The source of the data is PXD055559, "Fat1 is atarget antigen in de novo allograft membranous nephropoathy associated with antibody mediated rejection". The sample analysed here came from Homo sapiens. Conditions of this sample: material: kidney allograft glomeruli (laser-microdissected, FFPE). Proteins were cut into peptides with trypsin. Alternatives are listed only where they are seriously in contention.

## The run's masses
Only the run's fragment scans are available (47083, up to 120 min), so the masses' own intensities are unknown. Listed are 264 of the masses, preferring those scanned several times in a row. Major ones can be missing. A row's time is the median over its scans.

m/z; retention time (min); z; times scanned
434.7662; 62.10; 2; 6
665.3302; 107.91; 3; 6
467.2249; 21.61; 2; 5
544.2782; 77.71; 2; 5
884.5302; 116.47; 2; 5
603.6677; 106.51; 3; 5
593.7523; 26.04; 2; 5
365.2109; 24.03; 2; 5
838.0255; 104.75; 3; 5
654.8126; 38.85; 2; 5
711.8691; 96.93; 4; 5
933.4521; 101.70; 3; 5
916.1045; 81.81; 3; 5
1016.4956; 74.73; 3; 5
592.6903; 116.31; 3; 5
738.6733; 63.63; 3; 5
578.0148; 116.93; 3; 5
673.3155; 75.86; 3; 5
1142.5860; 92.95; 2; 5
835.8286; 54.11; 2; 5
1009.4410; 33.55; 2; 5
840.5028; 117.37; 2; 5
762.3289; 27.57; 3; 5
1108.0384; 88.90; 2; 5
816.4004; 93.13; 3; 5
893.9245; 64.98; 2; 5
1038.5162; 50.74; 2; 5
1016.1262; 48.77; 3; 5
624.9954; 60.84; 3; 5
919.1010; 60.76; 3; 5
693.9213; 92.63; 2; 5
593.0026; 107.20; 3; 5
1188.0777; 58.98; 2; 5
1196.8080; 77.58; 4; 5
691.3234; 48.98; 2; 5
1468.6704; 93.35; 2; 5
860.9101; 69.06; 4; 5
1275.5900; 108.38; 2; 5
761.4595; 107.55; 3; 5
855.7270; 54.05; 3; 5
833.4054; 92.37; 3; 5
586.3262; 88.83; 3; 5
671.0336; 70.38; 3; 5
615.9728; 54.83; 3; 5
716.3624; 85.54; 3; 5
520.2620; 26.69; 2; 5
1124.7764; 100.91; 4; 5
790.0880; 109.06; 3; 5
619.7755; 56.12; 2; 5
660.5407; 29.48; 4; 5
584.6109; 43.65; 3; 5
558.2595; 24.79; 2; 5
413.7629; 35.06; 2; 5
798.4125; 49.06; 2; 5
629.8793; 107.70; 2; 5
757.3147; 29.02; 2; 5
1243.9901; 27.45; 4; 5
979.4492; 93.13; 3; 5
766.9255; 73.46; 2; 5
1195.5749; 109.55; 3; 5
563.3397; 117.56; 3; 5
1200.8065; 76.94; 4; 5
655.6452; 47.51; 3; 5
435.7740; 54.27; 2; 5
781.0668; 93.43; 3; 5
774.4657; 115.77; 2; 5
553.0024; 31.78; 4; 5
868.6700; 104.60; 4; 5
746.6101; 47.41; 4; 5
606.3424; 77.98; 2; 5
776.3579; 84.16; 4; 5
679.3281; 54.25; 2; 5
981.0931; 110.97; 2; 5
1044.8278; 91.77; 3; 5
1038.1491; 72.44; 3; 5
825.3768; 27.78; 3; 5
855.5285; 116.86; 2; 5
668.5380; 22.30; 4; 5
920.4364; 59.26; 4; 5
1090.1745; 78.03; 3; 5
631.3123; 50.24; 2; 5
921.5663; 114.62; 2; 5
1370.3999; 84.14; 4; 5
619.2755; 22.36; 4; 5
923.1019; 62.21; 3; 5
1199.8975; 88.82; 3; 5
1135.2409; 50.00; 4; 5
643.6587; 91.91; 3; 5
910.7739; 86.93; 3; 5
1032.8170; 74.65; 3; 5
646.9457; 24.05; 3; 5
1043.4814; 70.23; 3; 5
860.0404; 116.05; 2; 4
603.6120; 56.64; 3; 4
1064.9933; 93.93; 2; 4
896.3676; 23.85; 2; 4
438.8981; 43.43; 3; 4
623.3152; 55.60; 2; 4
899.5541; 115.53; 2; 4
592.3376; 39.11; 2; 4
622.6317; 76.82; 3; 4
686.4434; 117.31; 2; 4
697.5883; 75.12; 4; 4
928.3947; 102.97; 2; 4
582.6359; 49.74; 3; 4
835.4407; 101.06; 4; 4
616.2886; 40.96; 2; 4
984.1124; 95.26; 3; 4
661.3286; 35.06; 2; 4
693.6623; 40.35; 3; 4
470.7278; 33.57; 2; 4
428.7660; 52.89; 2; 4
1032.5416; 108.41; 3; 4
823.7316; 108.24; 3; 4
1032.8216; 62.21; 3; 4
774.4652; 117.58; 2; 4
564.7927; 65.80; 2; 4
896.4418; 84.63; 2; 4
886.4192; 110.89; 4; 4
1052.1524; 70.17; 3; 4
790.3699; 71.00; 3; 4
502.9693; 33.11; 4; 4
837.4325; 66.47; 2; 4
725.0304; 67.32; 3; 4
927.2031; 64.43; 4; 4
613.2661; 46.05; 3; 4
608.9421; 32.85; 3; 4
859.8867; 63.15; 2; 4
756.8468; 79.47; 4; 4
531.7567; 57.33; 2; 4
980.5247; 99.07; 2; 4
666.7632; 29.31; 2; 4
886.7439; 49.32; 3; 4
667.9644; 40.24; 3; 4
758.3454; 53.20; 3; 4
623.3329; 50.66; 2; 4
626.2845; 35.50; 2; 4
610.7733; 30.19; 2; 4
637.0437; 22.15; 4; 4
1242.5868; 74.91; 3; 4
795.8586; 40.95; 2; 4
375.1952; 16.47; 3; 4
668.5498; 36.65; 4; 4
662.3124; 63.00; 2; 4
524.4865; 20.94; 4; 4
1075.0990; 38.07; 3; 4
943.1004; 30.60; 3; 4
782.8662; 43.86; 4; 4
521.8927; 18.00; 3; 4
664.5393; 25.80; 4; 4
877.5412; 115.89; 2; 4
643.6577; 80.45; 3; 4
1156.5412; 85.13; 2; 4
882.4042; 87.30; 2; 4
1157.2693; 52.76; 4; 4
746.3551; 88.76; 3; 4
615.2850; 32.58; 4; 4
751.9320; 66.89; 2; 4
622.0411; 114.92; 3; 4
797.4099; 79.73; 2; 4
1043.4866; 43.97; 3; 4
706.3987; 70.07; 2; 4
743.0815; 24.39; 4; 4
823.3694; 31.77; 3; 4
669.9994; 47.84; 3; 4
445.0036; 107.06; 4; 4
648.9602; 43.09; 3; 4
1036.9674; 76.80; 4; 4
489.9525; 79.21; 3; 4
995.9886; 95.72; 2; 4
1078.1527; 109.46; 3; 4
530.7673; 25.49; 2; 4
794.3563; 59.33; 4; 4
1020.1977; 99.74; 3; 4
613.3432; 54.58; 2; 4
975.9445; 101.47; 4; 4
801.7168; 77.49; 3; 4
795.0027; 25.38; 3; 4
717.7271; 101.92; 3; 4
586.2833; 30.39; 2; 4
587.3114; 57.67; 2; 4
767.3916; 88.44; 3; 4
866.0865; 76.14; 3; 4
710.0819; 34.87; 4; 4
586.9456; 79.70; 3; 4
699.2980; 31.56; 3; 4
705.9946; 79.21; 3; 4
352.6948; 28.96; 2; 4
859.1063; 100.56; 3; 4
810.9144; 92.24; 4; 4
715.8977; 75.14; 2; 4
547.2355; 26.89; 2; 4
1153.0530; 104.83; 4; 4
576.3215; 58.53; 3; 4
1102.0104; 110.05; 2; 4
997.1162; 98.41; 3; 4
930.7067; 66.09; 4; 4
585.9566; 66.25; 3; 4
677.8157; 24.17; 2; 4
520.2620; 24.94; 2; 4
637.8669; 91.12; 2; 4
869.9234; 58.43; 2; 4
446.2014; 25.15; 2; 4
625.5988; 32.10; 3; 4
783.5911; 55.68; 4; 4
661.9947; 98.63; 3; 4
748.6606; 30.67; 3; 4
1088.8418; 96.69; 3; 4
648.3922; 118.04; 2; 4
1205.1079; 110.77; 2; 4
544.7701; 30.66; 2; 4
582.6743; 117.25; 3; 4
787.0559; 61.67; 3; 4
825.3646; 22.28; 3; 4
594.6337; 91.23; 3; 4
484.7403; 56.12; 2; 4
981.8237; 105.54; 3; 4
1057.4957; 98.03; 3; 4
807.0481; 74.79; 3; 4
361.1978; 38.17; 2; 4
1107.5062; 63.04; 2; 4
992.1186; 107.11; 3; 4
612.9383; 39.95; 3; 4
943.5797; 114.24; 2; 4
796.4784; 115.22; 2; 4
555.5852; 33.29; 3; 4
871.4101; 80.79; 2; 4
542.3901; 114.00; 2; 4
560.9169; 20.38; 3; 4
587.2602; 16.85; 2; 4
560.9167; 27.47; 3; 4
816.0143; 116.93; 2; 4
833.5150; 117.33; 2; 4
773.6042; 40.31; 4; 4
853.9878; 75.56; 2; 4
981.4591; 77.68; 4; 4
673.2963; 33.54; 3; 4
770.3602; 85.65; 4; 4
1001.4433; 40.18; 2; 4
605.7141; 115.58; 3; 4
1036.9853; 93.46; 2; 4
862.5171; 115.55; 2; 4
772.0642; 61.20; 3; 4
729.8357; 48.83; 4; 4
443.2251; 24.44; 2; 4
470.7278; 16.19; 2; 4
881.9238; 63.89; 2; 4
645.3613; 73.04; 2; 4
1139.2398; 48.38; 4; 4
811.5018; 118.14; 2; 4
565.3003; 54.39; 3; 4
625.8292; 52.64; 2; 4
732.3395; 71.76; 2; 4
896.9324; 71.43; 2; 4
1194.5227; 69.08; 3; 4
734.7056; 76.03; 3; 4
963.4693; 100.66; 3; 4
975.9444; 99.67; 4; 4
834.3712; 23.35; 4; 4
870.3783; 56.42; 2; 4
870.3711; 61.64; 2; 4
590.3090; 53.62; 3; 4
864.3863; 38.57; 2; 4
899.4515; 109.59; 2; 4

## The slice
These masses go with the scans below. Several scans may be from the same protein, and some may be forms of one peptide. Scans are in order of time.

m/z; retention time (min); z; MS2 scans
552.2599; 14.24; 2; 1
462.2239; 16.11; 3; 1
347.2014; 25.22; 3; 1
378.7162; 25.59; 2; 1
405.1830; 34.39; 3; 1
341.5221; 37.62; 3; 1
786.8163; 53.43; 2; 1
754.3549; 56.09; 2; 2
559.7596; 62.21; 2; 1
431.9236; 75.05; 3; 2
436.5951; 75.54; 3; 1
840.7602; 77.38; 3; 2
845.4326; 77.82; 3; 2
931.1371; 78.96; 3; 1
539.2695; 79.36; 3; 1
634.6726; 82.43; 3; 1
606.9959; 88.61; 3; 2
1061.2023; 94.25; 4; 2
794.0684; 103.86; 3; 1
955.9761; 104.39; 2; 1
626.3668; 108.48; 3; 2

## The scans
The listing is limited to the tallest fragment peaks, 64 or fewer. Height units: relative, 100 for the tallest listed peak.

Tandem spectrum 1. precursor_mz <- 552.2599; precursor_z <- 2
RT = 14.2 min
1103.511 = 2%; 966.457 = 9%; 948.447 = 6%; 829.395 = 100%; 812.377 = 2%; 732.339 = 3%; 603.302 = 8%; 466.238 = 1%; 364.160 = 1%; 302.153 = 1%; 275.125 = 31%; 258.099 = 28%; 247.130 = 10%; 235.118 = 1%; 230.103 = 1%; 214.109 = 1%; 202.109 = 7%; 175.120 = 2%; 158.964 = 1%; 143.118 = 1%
Annotation: 175.12 = y1, 466.24 = y4, 603.30 = y5, 302.15 = y5++, 732.34 = y6, 829.40 = y7, 966.46 = y8, 275.13 = b2, 812.38 = y7-NH3, 948.45 = y8-H2O, 247.13 = a2, 1103.51 = precursor, 235.12 = internal HP, 364.16 = internal HPE
Peptide candidates:
#1 HHPEHFSGR (0.99)

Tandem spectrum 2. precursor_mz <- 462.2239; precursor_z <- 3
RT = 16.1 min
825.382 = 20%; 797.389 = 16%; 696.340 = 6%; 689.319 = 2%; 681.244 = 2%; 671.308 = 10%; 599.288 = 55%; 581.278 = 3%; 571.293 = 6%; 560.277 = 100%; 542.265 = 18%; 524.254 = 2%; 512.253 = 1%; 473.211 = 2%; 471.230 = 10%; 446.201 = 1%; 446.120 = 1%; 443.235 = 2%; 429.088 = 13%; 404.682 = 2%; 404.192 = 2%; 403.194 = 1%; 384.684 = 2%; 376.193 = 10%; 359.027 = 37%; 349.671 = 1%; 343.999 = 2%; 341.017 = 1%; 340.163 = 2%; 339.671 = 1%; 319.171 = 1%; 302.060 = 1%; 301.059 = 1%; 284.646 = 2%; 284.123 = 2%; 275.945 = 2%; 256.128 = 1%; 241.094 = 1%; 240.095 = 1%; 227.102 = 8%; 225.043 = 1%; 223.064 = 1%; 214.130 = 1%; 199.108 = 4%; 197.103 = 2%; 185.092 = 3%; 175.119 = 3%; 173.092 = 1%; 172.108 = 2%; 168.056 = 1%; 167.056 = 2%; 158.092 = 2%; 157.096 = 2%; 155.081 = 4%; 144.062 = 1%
Annotation: 175.12 = y1, 319.17 = y3, 376.19 = y4, 560.28 = y6, 689.32 = y7, 214.13 = b2, 471.23 = b4, 542.27 = b5, 599.29 = b6, 696.34 = b7, 825.38 = b8, 158.09 = y1-NH3, 446.20 = y5-NH3, 671.31 = y7-H2O, 384.68 = y8-H2O++, 197.10 = b2-NH3, 524.25 = b5-H2O, 581.28 = b6-H2O, 339.67 = b7-H2O++, 340.16 = b7-NH3++, 404.19 = b8-H2O++, 404.68 = b8-NH3++, 443.24 = a4, 571.29 = a6, 797.39 = a8, 155.08 = internal GP, 157.10 = internal PS-CO, 185.09 = internal PS, 199.11 = internal PE-CO, 227.10 = internal PE, 284.12 = internal GPE
Peptide candidates:
#1 GRQEAGPEPSGSGR (0.99)

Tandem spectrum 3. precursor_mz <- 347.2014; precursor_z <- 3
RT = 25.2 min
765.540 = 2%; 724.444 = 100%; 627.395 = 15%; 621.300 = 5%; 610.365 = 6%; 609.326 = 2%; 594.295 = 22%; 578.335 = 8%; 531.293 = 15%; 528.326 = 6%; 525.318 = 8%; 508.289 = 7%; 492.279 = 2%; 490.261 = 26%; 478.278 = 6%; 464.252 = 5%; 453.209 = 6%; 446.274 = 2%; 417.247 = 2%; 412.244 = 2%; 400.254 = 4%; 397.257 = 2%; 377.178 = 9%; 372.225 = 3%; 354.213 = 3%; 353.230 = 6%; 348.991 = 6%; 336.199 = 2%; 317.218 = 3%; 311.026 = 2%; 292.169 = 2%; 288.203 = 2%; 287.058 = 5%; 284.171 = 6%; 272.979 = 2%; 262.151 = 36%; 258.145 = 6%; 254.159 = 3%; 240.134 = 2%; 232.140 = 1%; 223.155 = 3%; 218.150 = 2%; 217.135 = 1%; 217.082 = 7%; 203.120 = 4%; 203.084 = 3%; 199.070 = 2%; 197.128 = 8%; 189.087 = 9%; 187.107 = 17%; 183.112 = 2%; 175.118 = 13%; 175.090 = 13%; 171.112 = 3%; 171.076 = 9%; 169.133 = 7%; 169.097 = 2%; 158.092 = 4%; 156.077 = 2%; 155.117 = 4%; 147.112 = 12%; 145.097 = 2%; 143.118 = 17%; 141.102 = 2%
Annotation: 147.11 = y1, 372.23 = y3, 528.33 = y4, 627.40 = y5, 724.44 = y6, 217.08 = b2, 258.15 = y2-NH3, 610.37 = y5-NH3, 354.21 = y6-NH3++, 199.07 = b2-H2O, 189.09 = a2, 353.23 = internal PVR
Peptide candidates:
#1 TDVPVRPQK (0.99)

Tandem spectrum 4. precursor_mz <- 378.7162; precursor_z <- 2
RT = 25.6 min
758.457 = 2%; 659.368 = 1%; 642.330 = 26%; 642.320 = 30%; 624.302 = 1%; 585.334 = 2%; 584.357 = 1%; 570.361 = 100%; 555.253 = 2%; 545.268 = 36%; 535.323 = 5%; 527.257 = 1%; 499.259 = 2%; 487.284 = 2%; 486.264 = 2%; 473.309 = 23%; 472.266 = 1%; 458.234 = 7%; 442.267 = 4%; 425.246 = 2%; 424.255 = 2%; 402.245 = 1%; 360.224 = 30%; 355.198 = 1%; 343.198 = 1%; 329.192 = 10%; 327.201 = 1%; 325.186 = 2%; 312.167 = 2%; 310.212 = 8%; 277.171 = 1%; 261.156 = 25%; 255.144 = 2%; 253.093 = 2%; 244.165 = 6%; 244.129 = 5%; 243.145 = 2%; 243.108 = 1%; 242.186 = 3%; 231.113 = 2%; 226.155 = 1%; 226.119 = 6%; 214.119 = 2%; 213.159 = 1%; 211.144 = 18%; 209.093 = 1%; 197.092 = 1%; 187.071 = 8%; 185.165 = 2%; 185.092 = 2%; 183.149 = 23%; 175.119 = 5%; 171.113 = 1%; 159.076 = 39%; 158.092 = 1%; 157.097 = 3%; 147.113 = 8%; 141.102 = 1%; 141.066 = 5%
Annotation: 147.11 = y1, 261.16 = y2, 360.22 = y3, 473.31 = y4, 570.36 = y5, 187.07 = b2, 243.15 = y2-H2O, 244.13 = y2-NH3, 343.20 = y3-NH3, 277.17 = y5-NH3++, 159.08 = a2, 183.15 = internal PI-CO, 185.17 = internal IV-CO, 211.14 = internal PI, 213.16 = internal IV, 214.12 = internal VN, 310.21 = internal PIV, 327.20 = internal IVN, 424.26 = internal PIVN
Peptide candidates:
#1 DAPIVNK (0.99)

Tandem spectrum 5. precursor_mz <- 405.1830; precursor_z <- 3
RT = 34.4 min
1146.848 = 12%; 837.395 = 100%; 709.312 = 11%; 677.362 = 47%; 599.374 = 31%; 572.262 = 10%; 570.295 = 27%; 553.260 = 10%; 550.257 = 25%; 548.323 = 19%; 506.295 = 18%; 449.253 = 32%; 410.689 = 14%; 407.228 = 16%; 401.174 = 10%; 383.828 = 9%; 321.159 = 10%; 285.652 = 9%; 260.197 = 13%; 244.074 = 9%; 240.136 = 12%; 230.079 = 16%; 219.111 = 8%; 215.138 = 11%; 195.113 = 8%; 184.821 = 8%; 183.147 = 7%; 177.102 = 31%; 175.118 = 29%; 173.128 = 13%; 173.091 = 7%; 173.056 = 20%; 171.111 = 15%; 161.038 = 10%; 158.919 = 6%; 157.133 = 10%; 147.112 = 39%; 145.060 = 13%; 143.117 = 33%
Annotation: 147.11 = y1, 449.25 = y3, 548.32 = y4, 677.36 = y5, 837.40 = y6, 173.06 = b2, 230.08 = b3, 410.69 = y6-NH3++, 145.06 = a2
Peptide candidates:
#1 DGGFC(+57.02)EVC(+57.02)K(+14.02)K (0.80)
#2 DGGFC(+57.02)EVC(+57.02)KK(+14.02) (0.05)
Too few site-determining ions to place the modification firmly.

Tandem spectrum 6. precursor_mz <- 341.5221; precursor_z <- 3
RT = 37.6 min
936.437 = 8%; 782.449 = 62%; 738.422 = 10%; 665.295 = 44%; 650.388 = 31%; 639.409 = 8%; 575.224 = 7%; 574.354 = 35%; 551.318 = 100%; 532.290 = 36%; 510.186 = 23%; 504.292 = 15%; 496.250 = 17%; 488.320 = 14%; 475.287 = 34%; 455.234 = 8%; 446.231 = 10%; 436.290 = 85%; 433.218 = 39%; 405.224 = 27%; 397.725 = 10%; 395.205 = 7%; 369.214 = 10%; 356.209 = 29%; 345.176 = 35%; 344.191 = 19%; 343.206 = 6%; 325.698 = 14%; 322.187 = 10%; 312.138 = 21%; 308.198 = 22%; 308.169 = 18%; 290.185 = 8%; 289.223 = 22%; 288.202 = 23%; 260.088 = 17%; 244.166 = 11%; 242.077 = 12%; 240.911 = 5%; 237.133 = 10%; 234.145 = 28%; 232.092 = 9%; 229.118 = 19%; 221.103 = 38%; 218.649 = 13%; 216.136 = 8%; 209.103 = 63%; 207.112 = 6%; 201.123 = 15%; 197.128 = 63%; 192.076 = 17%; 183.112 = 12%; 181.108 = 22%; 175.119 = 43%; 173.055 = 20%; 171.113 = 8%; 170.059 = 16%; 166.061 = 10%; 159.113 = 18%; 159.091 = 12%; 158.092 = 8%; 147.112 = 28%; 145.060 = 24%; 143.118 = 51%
Annotation: 147.11 = y1, 289.22 = y2, 436.29 = y3, 218.65 = y3++, 551.32 = y4, 650.39 = y5, 325.70 = y5++, 369.21 = y6++, 397.73 = y7++, 455.23 = y8++, 229.12 = b2, 446.23 = y8-H2O++, 201.12 = a2, 242.08 = internal DGS-H2O, 260.09 = internal DGS
Peptide candidates:
#1 LDGSVDFK(+14.02)K (0.80)
#2 LDGSVDFKK(+14.02) (0.10)
Too few site-determining ions to place the modification firmly.

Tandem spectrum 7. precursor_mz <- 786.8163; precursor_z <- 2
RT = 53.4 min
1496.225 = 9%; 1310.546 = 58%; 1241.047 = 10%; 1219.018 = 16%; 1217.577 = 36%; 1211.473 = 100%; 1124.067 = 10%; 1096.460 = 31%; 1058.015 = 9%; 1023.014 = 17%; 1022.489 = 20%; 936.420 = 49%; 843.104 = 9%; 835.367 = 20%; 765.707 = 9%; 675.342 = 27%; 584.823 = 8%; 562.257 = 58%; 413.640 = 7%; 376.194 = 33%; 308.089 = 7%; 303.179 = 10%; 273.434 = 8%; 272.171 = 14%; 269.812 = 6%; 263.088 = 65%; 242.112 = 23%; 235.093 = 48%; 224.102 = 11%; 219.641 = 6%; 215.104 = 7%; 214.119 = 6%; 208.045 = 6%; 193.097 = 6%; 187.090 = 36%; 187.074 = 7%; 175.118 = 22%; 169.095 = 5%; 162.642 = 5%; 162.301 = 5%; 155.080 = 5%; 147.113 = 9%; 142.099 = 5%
Annotation: 175.12 = y1, 376.19 = y4, 562.26 = y6, 675.34 = y7, 835.37 = y8, 936.42 = y9, 1096.46 = y10, 1211.47 = y11, 1310.55 = y12, 263.09 = b2, 235.09 = a2, 215.10 = internal VD
Peptide candidates:
#1 MMVDC(+57.02)TC(+57.02)LGEGSGR (0.99)

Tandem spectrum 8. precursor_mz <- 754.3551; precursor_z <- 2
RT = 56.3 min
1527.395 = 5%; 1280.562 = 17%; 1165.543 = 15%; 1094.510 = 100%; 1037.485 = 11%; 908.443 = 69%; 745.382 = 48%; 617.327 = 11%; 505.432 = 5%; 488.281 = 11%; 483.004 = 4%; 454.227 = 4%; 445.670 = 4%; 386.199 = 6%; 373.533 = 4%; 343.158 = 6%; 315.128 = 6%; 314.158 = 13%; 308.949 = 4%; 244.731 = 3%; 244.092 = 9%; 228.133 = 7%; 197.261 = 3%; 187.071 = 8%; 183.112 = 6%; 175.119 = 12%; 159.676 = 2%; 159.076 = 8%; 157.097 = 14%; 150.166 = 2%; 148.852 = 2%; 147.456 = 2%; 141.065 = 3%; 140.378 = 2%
Annotation: no assignments
Peptide candidates: unassigned

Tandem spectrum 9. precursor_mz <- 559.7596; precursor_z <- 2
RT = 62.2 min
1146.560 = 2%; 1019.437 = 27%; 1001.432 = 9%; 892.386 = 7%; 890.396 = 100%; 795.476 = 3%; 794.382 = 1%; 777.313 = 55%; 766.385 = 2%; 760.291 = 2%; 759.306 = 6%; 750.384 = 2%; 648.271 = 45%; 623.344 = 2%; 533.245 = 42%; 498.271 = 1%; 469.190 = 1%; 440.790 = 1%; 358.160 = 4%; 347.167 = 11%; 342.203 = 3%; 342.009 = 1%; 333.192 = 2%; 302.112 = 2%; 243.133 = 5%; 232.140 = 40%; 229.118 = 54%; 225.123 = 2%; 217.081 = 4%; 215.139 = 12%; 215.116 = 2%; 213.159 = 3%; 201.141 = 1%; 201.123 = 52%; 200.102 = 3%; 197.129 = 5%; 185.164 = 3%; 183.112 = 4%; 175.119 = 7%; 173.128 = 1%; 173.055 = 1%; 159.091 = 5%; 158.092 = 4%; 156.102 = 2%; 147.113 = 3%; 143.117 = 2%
Annotation: 175.12 = y1, 232.14 = y2, 347.17 = y3, 533.25 = y4, 648.27 = y5, 777.31 = y6, 890.40 = y7, 1019.44 = y8, 229.12 = b2, 342.20 = b3, 158.09 = y1-NH3, 215.12 = y2-NH3, 759.31 = y6-H2O, 760.29 = y6-NH3, 1001.43 = y8-H2O, 201.12 = a2, 173.06 = internal N(+0.98)G, 215.14 = internal EL-CO, 225.12 = internal EL-H2O, 243.13 = internal EL, 302.11 = internal DW, 358.16 = internal LED, 159.09 = imm W
Peptide candidates:
#1 VELEDWN(+0.98)GR (0.99)

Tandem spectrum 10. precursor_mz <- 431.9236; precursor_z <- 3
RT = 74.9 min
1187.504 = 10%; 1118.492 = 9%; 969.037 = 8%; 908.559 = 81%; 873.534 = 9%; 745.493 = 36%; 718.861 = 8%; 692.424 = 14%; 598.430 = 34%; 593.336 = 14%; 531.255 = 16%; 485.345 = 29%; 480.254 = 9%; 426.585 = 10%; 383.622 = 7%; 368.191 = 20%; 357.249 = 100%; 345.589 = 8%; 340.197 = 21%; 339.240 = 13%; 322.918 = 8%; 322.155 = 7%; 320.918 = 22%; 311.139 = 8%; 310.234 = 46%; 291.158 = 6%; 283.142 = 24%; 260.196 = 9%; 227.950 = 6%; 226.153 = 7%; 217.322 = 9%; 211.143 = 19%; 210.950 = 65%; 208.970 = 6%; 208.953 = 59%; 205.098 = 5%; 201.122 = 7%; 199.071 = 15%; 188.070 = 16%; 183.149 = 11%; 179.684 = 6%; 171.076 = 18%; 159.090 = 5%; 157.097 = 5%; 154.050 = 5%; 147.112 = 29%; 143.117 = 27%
Annotation: 147.11 = y1, 260.20 = y2, 357.25 = y3, 485.35 = y4, 598.43 = y5, 745.49 = y6, 908.56 = y7, 339.24 = y3-H2O, 199.07 = b2-NH3, 368.19 = b4-H2O, 531.26 = b5-H2O, 183.15 = internal PL-CO, 211.14 = internal PL, 226.15 = internal KP, 283.14 = internal YF-CO, 311.14 = internal YF
Peptide candidates:
#1 QSGLYFIKPLK (0.99)

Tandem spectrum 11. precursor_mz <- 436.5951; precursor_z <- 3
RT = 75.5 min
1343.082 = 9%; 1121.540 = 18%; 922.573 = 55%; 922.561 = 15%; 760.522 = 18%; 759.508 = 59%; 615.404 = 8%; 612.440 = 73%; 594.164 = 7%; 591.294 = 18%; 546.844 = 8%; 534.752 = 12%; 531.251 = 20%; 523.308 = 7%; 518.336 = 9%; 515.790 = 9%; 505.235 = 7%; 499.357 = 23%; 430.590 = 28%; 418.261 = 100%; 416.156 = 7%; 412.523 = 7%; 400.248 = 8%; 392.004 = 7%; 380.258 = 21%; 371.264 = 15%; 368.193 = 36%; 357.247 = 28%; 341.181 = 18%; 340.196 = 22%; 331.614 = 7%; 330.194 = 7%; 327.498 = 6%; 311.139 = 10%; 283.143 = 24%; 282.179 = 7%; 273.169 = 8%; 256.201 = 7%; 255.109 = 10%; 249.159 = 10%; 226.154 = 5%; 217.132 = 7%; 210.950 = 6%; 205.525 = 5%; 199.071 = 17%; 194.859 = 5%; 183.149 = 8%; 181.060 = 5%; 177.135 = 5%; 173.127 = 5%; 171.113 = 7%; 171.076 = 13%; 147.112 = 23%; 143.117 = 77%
Compared with scan 10, this peptide measures about 14.01 Da heavier. The peaks in common include that scan's y1 and y3. Moved by the same mass: that scan's y4 to 499.36, y5 to 612.44, y6 to 759.51, y7 to 922.57.
Annotation: 147.11 = y1, 357.25 = y3, 499.36 = y4, 612.44 = y5, 759.51 = y6, 380.26 = y6++, 922.57 = y7, 546.84 = y9++, 199.07 = b2-NH3, 255.11 = b3-H2O, 368.19 = b4-H2O, 531.25 = b5-H2O, 515.79 = b9-H2O++, 430.59 = precursor-H2O+++, 143.12 = internal GL-CO, 171.11 = internal GL, 256.20 = internal IK(+14.02), 283.14 = internal YF-CO, 311.14 = internal YF
Peptide candidates:
#1 QSGLYFIK(+14.02)PLK (0.55)
#2 QSGLYFIKPLK(+14.02) (0.30)
Too few site-determining ions to place the modification firmly.

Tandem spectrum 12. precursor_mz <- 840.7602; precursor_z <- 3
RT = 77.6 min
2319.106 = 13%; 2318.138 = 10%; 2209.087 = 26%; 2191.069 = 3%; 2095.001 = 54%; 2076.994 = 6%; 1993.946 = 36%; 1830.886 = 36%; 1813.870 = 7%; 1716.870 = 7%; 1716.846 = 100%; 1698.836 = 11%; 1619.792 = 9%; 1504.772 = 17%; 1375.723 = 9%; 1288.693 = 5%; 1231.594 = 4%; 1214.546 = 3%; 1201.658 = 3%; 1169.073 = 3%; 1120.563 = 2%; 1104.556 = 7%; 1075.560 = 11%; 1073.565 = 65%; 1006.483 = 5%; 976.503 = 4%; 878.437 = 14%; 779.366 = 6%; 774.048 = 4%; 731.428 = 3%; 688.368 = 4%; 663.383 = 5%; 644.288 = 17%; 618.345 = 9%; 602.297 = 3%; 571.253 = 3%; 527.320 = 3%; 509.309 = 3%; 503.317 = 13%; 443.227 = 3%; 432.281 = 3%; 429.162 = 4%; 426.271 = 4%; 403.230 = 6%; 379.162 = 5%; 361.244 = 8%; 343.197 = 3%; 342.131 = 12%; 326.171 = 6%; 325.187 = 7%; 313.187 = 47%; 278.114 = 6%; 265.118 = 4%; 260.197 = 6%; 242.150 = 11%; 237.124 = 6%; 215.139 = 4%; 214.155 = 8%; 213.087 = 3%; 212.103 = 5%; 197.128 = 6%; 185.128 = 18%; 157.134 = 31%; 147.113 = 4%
Annotation: 147.11 = y1, 260.20 = y2, 361.24 = y3, 432.28 = y4, 503.32 = y5, 618.35 = y6, 731.43 = y7, 1073.57 = y10, 1201.66 = y11, 1288.69 = y12, 1375.72 = y13, 688.37 = y13++, 1504.77 = y14, 1619.79 = y15, 1716.85 = y16, 1830.89 = y17, 1993.95 = y18, 2095.00 = y19, 185.13 = b2, 313.19 = b3, 426.27 = b4, 527.32 = b5, 1698.84 = y16-H2O, 1813.87 = y17-NH3, 2076.99 = y19-H2O, 2191.07 = y20-NH3, 2318.14 = y21-H2O, 2319.11 = y21-NH3, 509.31 = b5-H2O, 157.13 = a2, 197.13 = internal LT-H2O, 212.10 = internal NP, 213.09 = internal PD, 214.16 = internal IQ-CO, 215.14 = internal LT, 237.12 = internal TY-CO, 242.15 = internal IQ, 265.12 = internal TY, 278.11 = internal YN, 325.19 = internal QLT-H2O, 342.13 = internal PDE, 343.20 = internal QLT, 379.16 = internal TYN, 429.16 = internal PDES, 571.25 = internal PNMID, 644.29 = internal PDESSK
Peptide candidates:
#1 AIQLTYNPDESSKPNMIDAATLK (0.99)

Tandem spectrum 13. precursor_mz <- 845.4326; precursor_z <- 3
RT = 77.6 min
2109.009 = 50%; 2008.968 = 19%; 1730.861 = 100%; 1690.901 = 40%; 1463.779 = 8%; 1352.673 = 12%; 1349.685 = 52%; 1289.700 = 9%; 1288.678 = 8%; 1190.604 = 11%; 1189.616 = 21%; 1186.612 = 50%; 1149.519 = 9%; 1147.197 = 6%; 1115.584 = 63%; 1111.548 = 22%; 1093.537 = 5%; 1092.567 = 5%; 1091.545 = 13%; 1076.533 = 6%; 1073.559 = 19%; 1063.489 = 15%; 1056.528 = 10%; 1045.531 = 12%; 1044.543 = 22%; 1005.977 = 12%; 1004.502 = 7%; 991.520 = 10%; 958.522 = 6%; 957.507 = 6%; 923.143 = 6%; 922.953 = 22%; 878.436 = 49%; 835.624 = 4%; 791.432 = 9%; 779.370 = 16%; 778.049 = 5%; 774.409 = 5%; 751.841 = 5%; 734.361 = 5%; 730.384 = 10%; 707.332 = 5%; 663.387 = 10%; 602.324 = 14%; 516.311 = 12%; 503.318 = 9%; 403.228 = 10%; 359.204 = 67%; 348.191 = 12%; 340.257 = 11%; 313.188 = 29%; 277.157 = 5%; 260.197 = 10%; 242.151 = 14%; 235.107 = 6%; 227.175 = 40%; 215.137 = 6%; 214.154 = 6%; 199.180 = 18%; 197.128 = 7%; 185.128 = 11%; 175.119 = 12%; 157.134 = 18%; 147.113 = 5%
Annotation: no assignments
Peptide candidates: unassigned

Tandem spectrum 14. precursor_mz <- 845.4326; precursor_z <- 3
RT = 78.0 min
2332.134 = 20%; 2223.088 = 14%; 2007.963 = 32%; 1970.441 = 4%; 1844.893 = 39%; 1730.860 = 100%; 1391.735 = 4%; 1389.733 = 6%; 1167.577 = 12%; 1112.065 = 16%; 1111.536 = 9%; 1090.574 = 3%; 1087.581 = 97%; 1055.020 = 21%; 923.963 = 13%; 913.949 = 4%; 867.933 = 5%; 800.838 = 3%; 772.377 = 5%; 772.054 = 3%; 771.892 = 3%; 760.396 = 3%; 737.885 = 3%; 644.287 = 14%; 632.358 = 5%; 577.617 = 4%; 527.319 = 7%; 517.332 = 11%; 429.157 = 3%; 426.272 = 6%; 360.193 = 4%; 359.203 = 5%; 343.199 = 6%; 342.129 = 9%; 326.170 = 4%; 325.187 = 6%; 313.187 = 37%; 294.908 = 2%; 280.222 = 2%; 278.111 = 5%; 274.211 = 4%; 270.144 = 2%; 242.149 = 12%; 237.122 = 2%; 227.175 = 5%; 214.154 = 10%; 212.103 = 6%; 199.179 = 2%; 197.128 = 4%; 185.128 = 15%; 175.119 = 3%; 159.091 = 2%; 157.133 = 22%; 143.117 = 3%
Annotation: no assignments
Peptide candidates: none found

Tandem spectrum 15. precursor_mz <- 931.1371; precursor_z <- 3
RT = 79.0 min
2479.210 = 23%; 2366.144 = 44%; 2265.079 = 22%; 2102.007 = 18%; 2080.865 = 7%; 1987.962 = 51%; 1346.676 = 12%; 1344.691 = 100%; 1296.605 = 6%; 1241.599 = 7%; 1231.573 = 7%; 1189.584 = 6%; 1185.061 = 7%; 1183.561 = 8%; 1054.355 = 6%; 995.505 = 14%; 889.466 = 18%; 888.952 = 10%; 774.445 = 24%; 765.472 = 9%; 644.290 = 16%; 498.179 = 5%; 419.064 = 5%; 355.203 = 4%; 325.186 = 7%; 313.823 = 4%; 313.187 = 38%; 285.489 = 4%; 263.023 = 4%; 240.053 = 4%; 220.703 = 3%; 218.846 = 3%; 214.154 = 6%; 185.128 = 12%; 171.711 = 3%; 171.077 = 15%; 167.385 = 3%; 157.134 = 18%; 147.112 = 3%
Annotation: 774.45 = y7, 889.47 = y8, 1344.69 = y12, 1987.96 = y18, 2102.01 = y19, 2265.08 = y20, 2366.14 = y21, 1183.56 = y21++, 2479.21 = y22, 185.13 = b2, 313.19 = b3, 157.13 = a2, 644.29 = internal PDESSK
Peptide candidates:
#1 AIQLTYNPDESSKPNMIDAATLK(+27.99)SR (0.25)
#2 AIQLTYNPDESSKPNMIDAATLKS(+27.99)R (0.10)
Too few site-determining ions to place the modification firmly.

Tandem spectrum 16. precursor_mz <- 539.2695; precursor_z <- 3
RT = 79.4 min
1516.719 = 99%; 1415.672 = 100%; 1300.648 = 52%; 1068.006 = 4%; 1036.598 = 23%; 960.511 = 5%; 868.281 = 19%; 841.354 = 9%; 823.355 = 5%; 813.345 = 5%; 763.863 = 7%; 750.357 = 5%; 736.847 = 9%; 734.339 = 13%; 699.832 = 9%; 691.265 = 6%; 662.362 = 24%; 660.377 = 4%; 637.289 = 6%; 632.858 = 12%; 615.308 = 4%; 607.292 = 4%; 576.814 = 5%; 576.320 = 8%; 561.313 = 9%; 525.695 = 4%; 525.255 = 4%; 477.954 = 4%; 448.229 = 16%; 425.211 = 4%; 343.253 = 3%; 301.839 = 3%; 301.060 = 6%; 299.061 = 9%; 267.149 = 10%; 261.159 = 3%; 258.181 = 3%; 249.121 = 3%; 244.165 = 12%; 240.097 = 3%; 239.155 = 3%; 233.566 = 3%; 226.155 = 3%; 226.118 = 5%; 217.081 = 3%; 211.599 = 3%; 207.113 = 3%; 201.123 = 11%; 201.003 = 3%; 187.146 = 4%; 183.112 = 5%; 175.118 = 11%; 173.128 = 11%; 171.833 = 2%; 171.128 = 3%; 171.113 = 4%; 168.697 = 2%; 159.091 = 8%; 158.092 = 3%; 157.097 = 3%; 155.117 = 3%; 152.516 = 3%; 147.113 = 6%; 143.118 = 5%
Annotation: 175.12 = y1, 448.23 = y3, 561.31 = y4, 662.36 = y5, 615.31 = y10++, 1300.65 = y11, 1415.67 = y12, 1516.72 = y13, 201.12 = b2, 841.35 = b8, 158.09 = y1-NH3, 960.51 = y8-NH3, 699.83 = y12-NH3++, 750.36 = y13-NH3++, 183.11 = b2-H2O, 173.13 = a2, 217.08 = internal TD, 159.09 = imm W
Peptide candidates:
#1 VTDATETTITISWR + a sodium ion in place of a proton (+21.982 Da) (site open) (0.90)

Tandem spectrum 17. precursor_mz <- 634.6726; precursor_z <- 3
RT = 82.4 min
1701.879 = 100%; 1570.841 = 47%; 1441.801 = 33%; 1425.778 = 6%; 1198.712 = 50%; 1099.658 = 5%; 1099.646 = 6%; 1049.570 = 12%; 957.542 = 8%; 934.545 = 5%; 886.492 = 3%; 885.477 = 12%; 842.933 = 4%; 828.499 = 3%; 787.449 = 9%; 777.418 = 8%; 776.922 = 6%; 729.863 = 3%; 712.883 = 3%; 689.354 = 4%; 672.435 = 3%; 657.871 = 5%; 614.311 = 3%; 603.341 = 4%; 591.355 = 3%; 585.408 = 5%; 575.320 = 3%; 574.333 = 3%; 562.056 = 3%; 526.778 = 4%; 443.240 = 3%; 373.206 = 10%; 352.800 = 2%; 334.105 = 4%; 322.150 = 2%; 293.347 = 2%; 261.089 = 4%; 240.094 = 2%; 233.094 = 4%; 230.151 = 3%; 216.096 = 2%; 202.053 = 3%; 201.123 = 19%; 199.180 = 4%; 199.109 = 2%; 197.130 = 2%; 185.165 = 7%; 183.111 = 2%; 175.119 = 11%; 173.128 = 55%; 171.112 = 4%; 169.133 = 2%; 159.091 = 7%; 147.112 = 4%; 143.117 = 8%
Annotation: 175.12 = y1, 585.41 = y5, 828.50 = y7, 957.54 = y8, 1099.65 = y9, 1198.71 = y10, 1441.80 = y12, 1570.84 = y13, 1701.88 = y14, 201.12 = b2, 776.92 = y13-H2O++, 777.42 = y13-NH3++, 842.93 = y14-NH3++, 183.11 = b2-H2O, 173.13 = a2, 233.09 = internal ME-CO, 261.09 = internal ME
Peptide candidates:
#1 SLMEQDVK(+14.02)ENEALLLR (0.85)

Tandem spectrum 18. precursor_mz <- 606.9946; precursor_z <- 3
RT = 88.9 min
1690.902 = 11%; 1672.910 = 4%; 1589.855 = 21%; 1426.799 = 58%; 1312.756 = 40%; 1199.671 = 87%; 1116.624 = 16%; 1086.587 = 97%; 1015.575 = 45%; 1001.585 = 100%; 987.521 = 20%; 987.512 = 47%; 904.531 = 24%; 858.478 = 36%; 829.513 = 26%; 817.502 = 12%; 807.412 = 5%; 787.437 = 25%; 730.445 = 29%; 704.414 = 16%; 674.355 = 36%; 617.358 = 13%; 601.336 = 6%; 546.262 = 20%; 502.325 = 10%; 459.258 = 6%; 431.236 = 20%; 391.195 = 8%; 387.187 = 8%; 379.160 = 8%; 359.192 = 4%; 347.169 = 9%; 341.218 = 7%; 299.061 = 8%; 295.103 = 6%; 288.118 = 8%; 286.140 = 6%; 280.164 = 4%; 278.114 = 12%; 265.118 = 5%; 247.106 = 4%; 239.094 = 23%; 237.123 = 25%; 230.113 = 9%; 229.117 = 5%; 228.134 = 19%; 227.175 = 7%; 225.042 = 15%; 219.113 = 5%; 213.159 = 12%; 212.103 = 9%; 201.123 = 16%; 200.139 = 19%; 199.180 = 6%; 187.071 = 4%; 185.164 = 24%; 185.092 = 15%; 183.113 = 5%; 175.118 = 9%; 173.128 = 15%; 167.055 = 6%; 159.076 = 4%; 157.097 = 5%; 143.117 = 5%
Annotation: no assignments
Peptide candidates: unknown

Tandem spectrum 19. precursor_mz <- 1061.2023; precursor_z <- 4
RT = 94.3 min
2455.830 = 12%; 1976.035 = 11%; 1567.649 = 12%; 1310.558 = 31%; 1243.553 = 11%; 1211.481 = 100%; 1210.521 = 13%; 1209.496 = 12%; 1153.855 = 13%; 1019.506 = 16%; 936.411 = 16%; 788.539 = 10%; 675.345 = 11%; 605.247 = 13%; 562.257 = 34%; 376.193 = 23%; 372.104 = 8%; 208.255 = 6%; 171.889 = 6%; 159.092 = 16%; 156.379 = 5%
Against scan 7, the neutral mass is about 2669.16 Da heavier. Shared peaks include that scan's y4, y6, y7, y9, y11 and y12.
Annotation: 376.19 = y4, 562.26 = y6, 675.35 = y7, 936.41 = y9, 1211.48 = y11, 1310.56 = y12, 1209.50 = b11, 605.25 = b11++, 159.09 = imm W
Peptide candidates:
#1 C(+57.02)FDHAAGTSYVVGETWEKPYQGWMMVDC(+57.02)TC(+57.02)LGEGSGR (0.60)

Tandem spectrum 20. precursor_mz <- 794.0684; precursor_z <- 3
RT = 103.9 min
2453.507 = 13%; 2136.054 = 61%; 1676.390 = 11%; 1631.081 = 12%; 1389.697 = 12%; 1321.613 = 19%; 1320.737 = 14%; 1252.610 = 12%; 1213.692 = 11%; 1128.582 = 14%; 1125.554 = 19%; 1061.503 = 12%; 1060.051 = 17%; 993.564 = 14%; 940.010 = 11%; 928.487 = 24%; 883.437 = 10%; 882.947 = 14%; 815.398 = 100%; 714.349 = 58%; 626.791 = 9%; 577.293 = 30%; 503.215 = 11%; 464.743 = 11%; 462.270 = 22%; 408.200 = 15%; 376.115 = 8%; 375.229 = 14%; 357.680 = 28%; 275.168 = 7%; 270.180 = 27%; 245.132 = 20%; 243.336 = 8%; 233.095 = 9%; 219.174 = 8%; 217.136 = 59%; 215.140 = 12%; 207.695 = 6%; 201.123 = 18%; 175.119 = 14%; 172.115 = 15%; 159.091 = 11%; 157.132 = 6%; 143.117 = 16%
Annotation: 175.12 = y1, 375.23 = y3, 462.27 = y4, 577.29 = y5, 714.35 = y6, 357.68 = y6++, 815.40 = y7, 408.20 = y7++, 928.49 = y8, 464.74 = y8++, 1128.58 = y10, 882.95 = y15++, 2136.05 = y18, 245.13 = b2, 503.22 = b4, 1252.61 = b10, 626.79 = b10++, 1321.61 = b11-H2O, 217.14 = a2, 201.12 = internal SI, 215.14 = internal LT
Peptide candidates:
#1 MLEEIMK(+14.02)YEASILTHDSSIR (0.70)
#2 MLEEIMKYE(+14.02)ASILTHDSSIR (0.15)
Too few site-determining ions to place the modification firmly.

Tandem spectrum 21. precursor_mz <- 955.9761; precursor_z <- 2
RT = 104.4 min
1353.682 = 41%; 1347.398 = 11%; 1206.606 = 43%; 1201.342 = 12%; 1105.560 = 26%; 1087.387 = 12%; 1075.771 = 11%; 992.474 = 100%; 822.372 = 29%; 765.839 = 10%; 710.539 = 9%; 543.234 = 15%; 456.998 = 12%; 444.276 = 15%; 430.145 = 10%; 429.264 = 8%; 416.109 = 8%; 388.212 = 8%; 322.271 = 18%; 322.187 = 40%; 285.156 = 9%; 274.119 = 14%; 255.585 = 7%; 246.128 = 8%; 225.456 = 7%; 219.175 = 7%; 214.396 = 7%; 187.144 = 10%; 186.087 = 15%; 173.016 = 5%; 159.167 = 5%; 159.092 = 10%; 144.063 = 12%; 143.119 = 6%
Annotation: 322.19 = y2, 822.37 = y7, 992.47 = y9, 1105.56 = y10, 1206.61 = y11, 1353.68 = y12, 186.09 = b2, 285.16 = b3, 246.13 = internal C(+57.02)I-CO, 274.12 = internal C(+57.02)I
Peptide candidates:
#1 GQVC(+57.02)IFTIGIGNDVDFR (0.99)

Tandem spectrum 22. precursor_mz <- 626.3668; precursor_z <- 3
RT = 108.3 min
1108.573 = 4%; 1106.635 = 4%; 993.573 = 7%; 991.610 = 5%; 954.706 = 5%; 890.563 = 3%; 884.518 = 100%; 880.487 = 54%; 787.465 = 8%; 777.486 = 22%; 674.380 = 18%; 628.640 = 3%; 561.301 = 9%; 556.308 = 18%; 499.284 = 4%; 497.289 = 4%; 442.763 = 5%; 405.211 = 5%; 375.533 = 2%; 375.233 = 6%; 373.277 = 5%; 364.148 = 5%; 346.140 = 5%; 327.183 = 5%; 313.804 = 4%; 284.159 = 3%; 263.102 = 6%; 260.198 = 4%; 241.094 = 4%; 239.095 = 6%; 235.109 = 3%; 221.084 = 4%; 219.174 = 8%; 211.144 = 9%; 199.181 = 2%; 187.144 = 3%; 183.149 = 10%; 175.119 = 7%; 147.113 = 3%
Annotation: 175.12 = y1, 375.23 = y3, 561.30 = y5, 674.38 = y6, 787.47 = y7, 884.52 = y8, 442.76 = y8++, 499.28 = b5, 556.31 = b6, 327.18 = b7++, 880.49 = b9, 993.57 = b10, 497.29 = b10++, 183.15 = internal PL-CO, 211.14 = internal PL
Peptide candidates:
#1 K(+14.02)EGGLGPLNIPLLADVTR (0.70)
#2 KE(+14.02)GGLGPLNIPLLADVTR (0.15)
Too few site-determining ions to place the modification firmly.

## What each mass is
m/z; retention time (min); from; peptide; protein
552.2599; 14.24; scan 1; HHPEHFSGR; FN1
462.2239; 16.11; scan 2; GRQEAGPEPSGSGR; NPHS2
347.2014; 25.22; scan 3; TDVPVRPQK; ITIH5
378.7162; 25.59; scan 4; DAPIVNK; FN1
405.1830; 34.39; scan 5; DGGFC(+57.02)EVC(+57.02)K(+14.02)K (site uncertain); PSAP
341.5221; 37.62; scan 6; LDGSVDFK(+14.02)K (site uncertain); FGG
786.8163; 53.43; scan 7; MMVDC(+57.02)TC(+57.02)LGEGSGR; FN1
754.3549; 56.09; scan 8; unlabelled; -
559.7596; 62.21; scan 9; VELEDWN(+0.98)GR; FGG
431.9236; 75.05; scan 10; QSGLYFIKPLK; FGG
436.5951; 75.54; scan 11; QSGLYFIK(+14.02)PLK (site uncertain); FGG
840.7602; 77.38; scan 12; AIQLTYNPDESSKPNMIDAATLK; FGG
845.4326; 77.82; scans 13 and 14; unlabelled; -
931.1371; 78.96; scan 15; AIQLTYNPDESSKPNMIDAATLK(+27.99)SR (only a guess); FGG, if the peptide is right
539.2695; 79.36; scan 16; VTDATETTITISWR + a sodium ion in place of a proton (+21.982 Da) (site open); FN1
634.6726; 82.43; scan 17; SLMEQDVK(+14.02)ENEALLLR; FERMT2
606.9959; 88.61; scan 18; unlabelled; -
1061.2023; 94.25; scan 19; C(+57.02)FDHAAGTSYVVGETWEKPYQGWMMVDC(+57.02)TC(+57.02)LGEGSGR (uncertain); FN1, if the peptide is right
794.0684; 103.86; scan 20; MLEEIMK(+14.02)YEASILTHDSSIR (site uncertain); FGG
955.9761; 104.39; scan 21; GQVC(+57.02)IFTIGIGNDVDFR; ITIH5
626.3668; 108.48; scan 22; K(+14.02)EGGLGPLNIPLLADVTR (site uncertain); PRDX2

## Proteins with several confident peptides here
- Scans 1, 4, 7 and 16: 4 peptides of Fibronectin (FN1, P02751). These scans cover residues 209-222, 1163-1169, 1483-1491 and 1913-1926 of its 2477 residues. Scan 19 may belong here too.
- Scans 3 and 21: 2 peptides of Inter-alpha-trypsin inhibitor heavy chain H5 (ITIH5, Q86UX2). These scans cover residues 429-445 and 543-551 of its 942 residues.
- Scans 6, 9, 10, 11, 12 and 20: 5 peptides of Fibrinogen gamma chain (FGG, P02679). These scans cover residues 89-111, 115-134, 189-199, 224-232 and 274-282 of its 453 residues. Scan 15 may belong here too.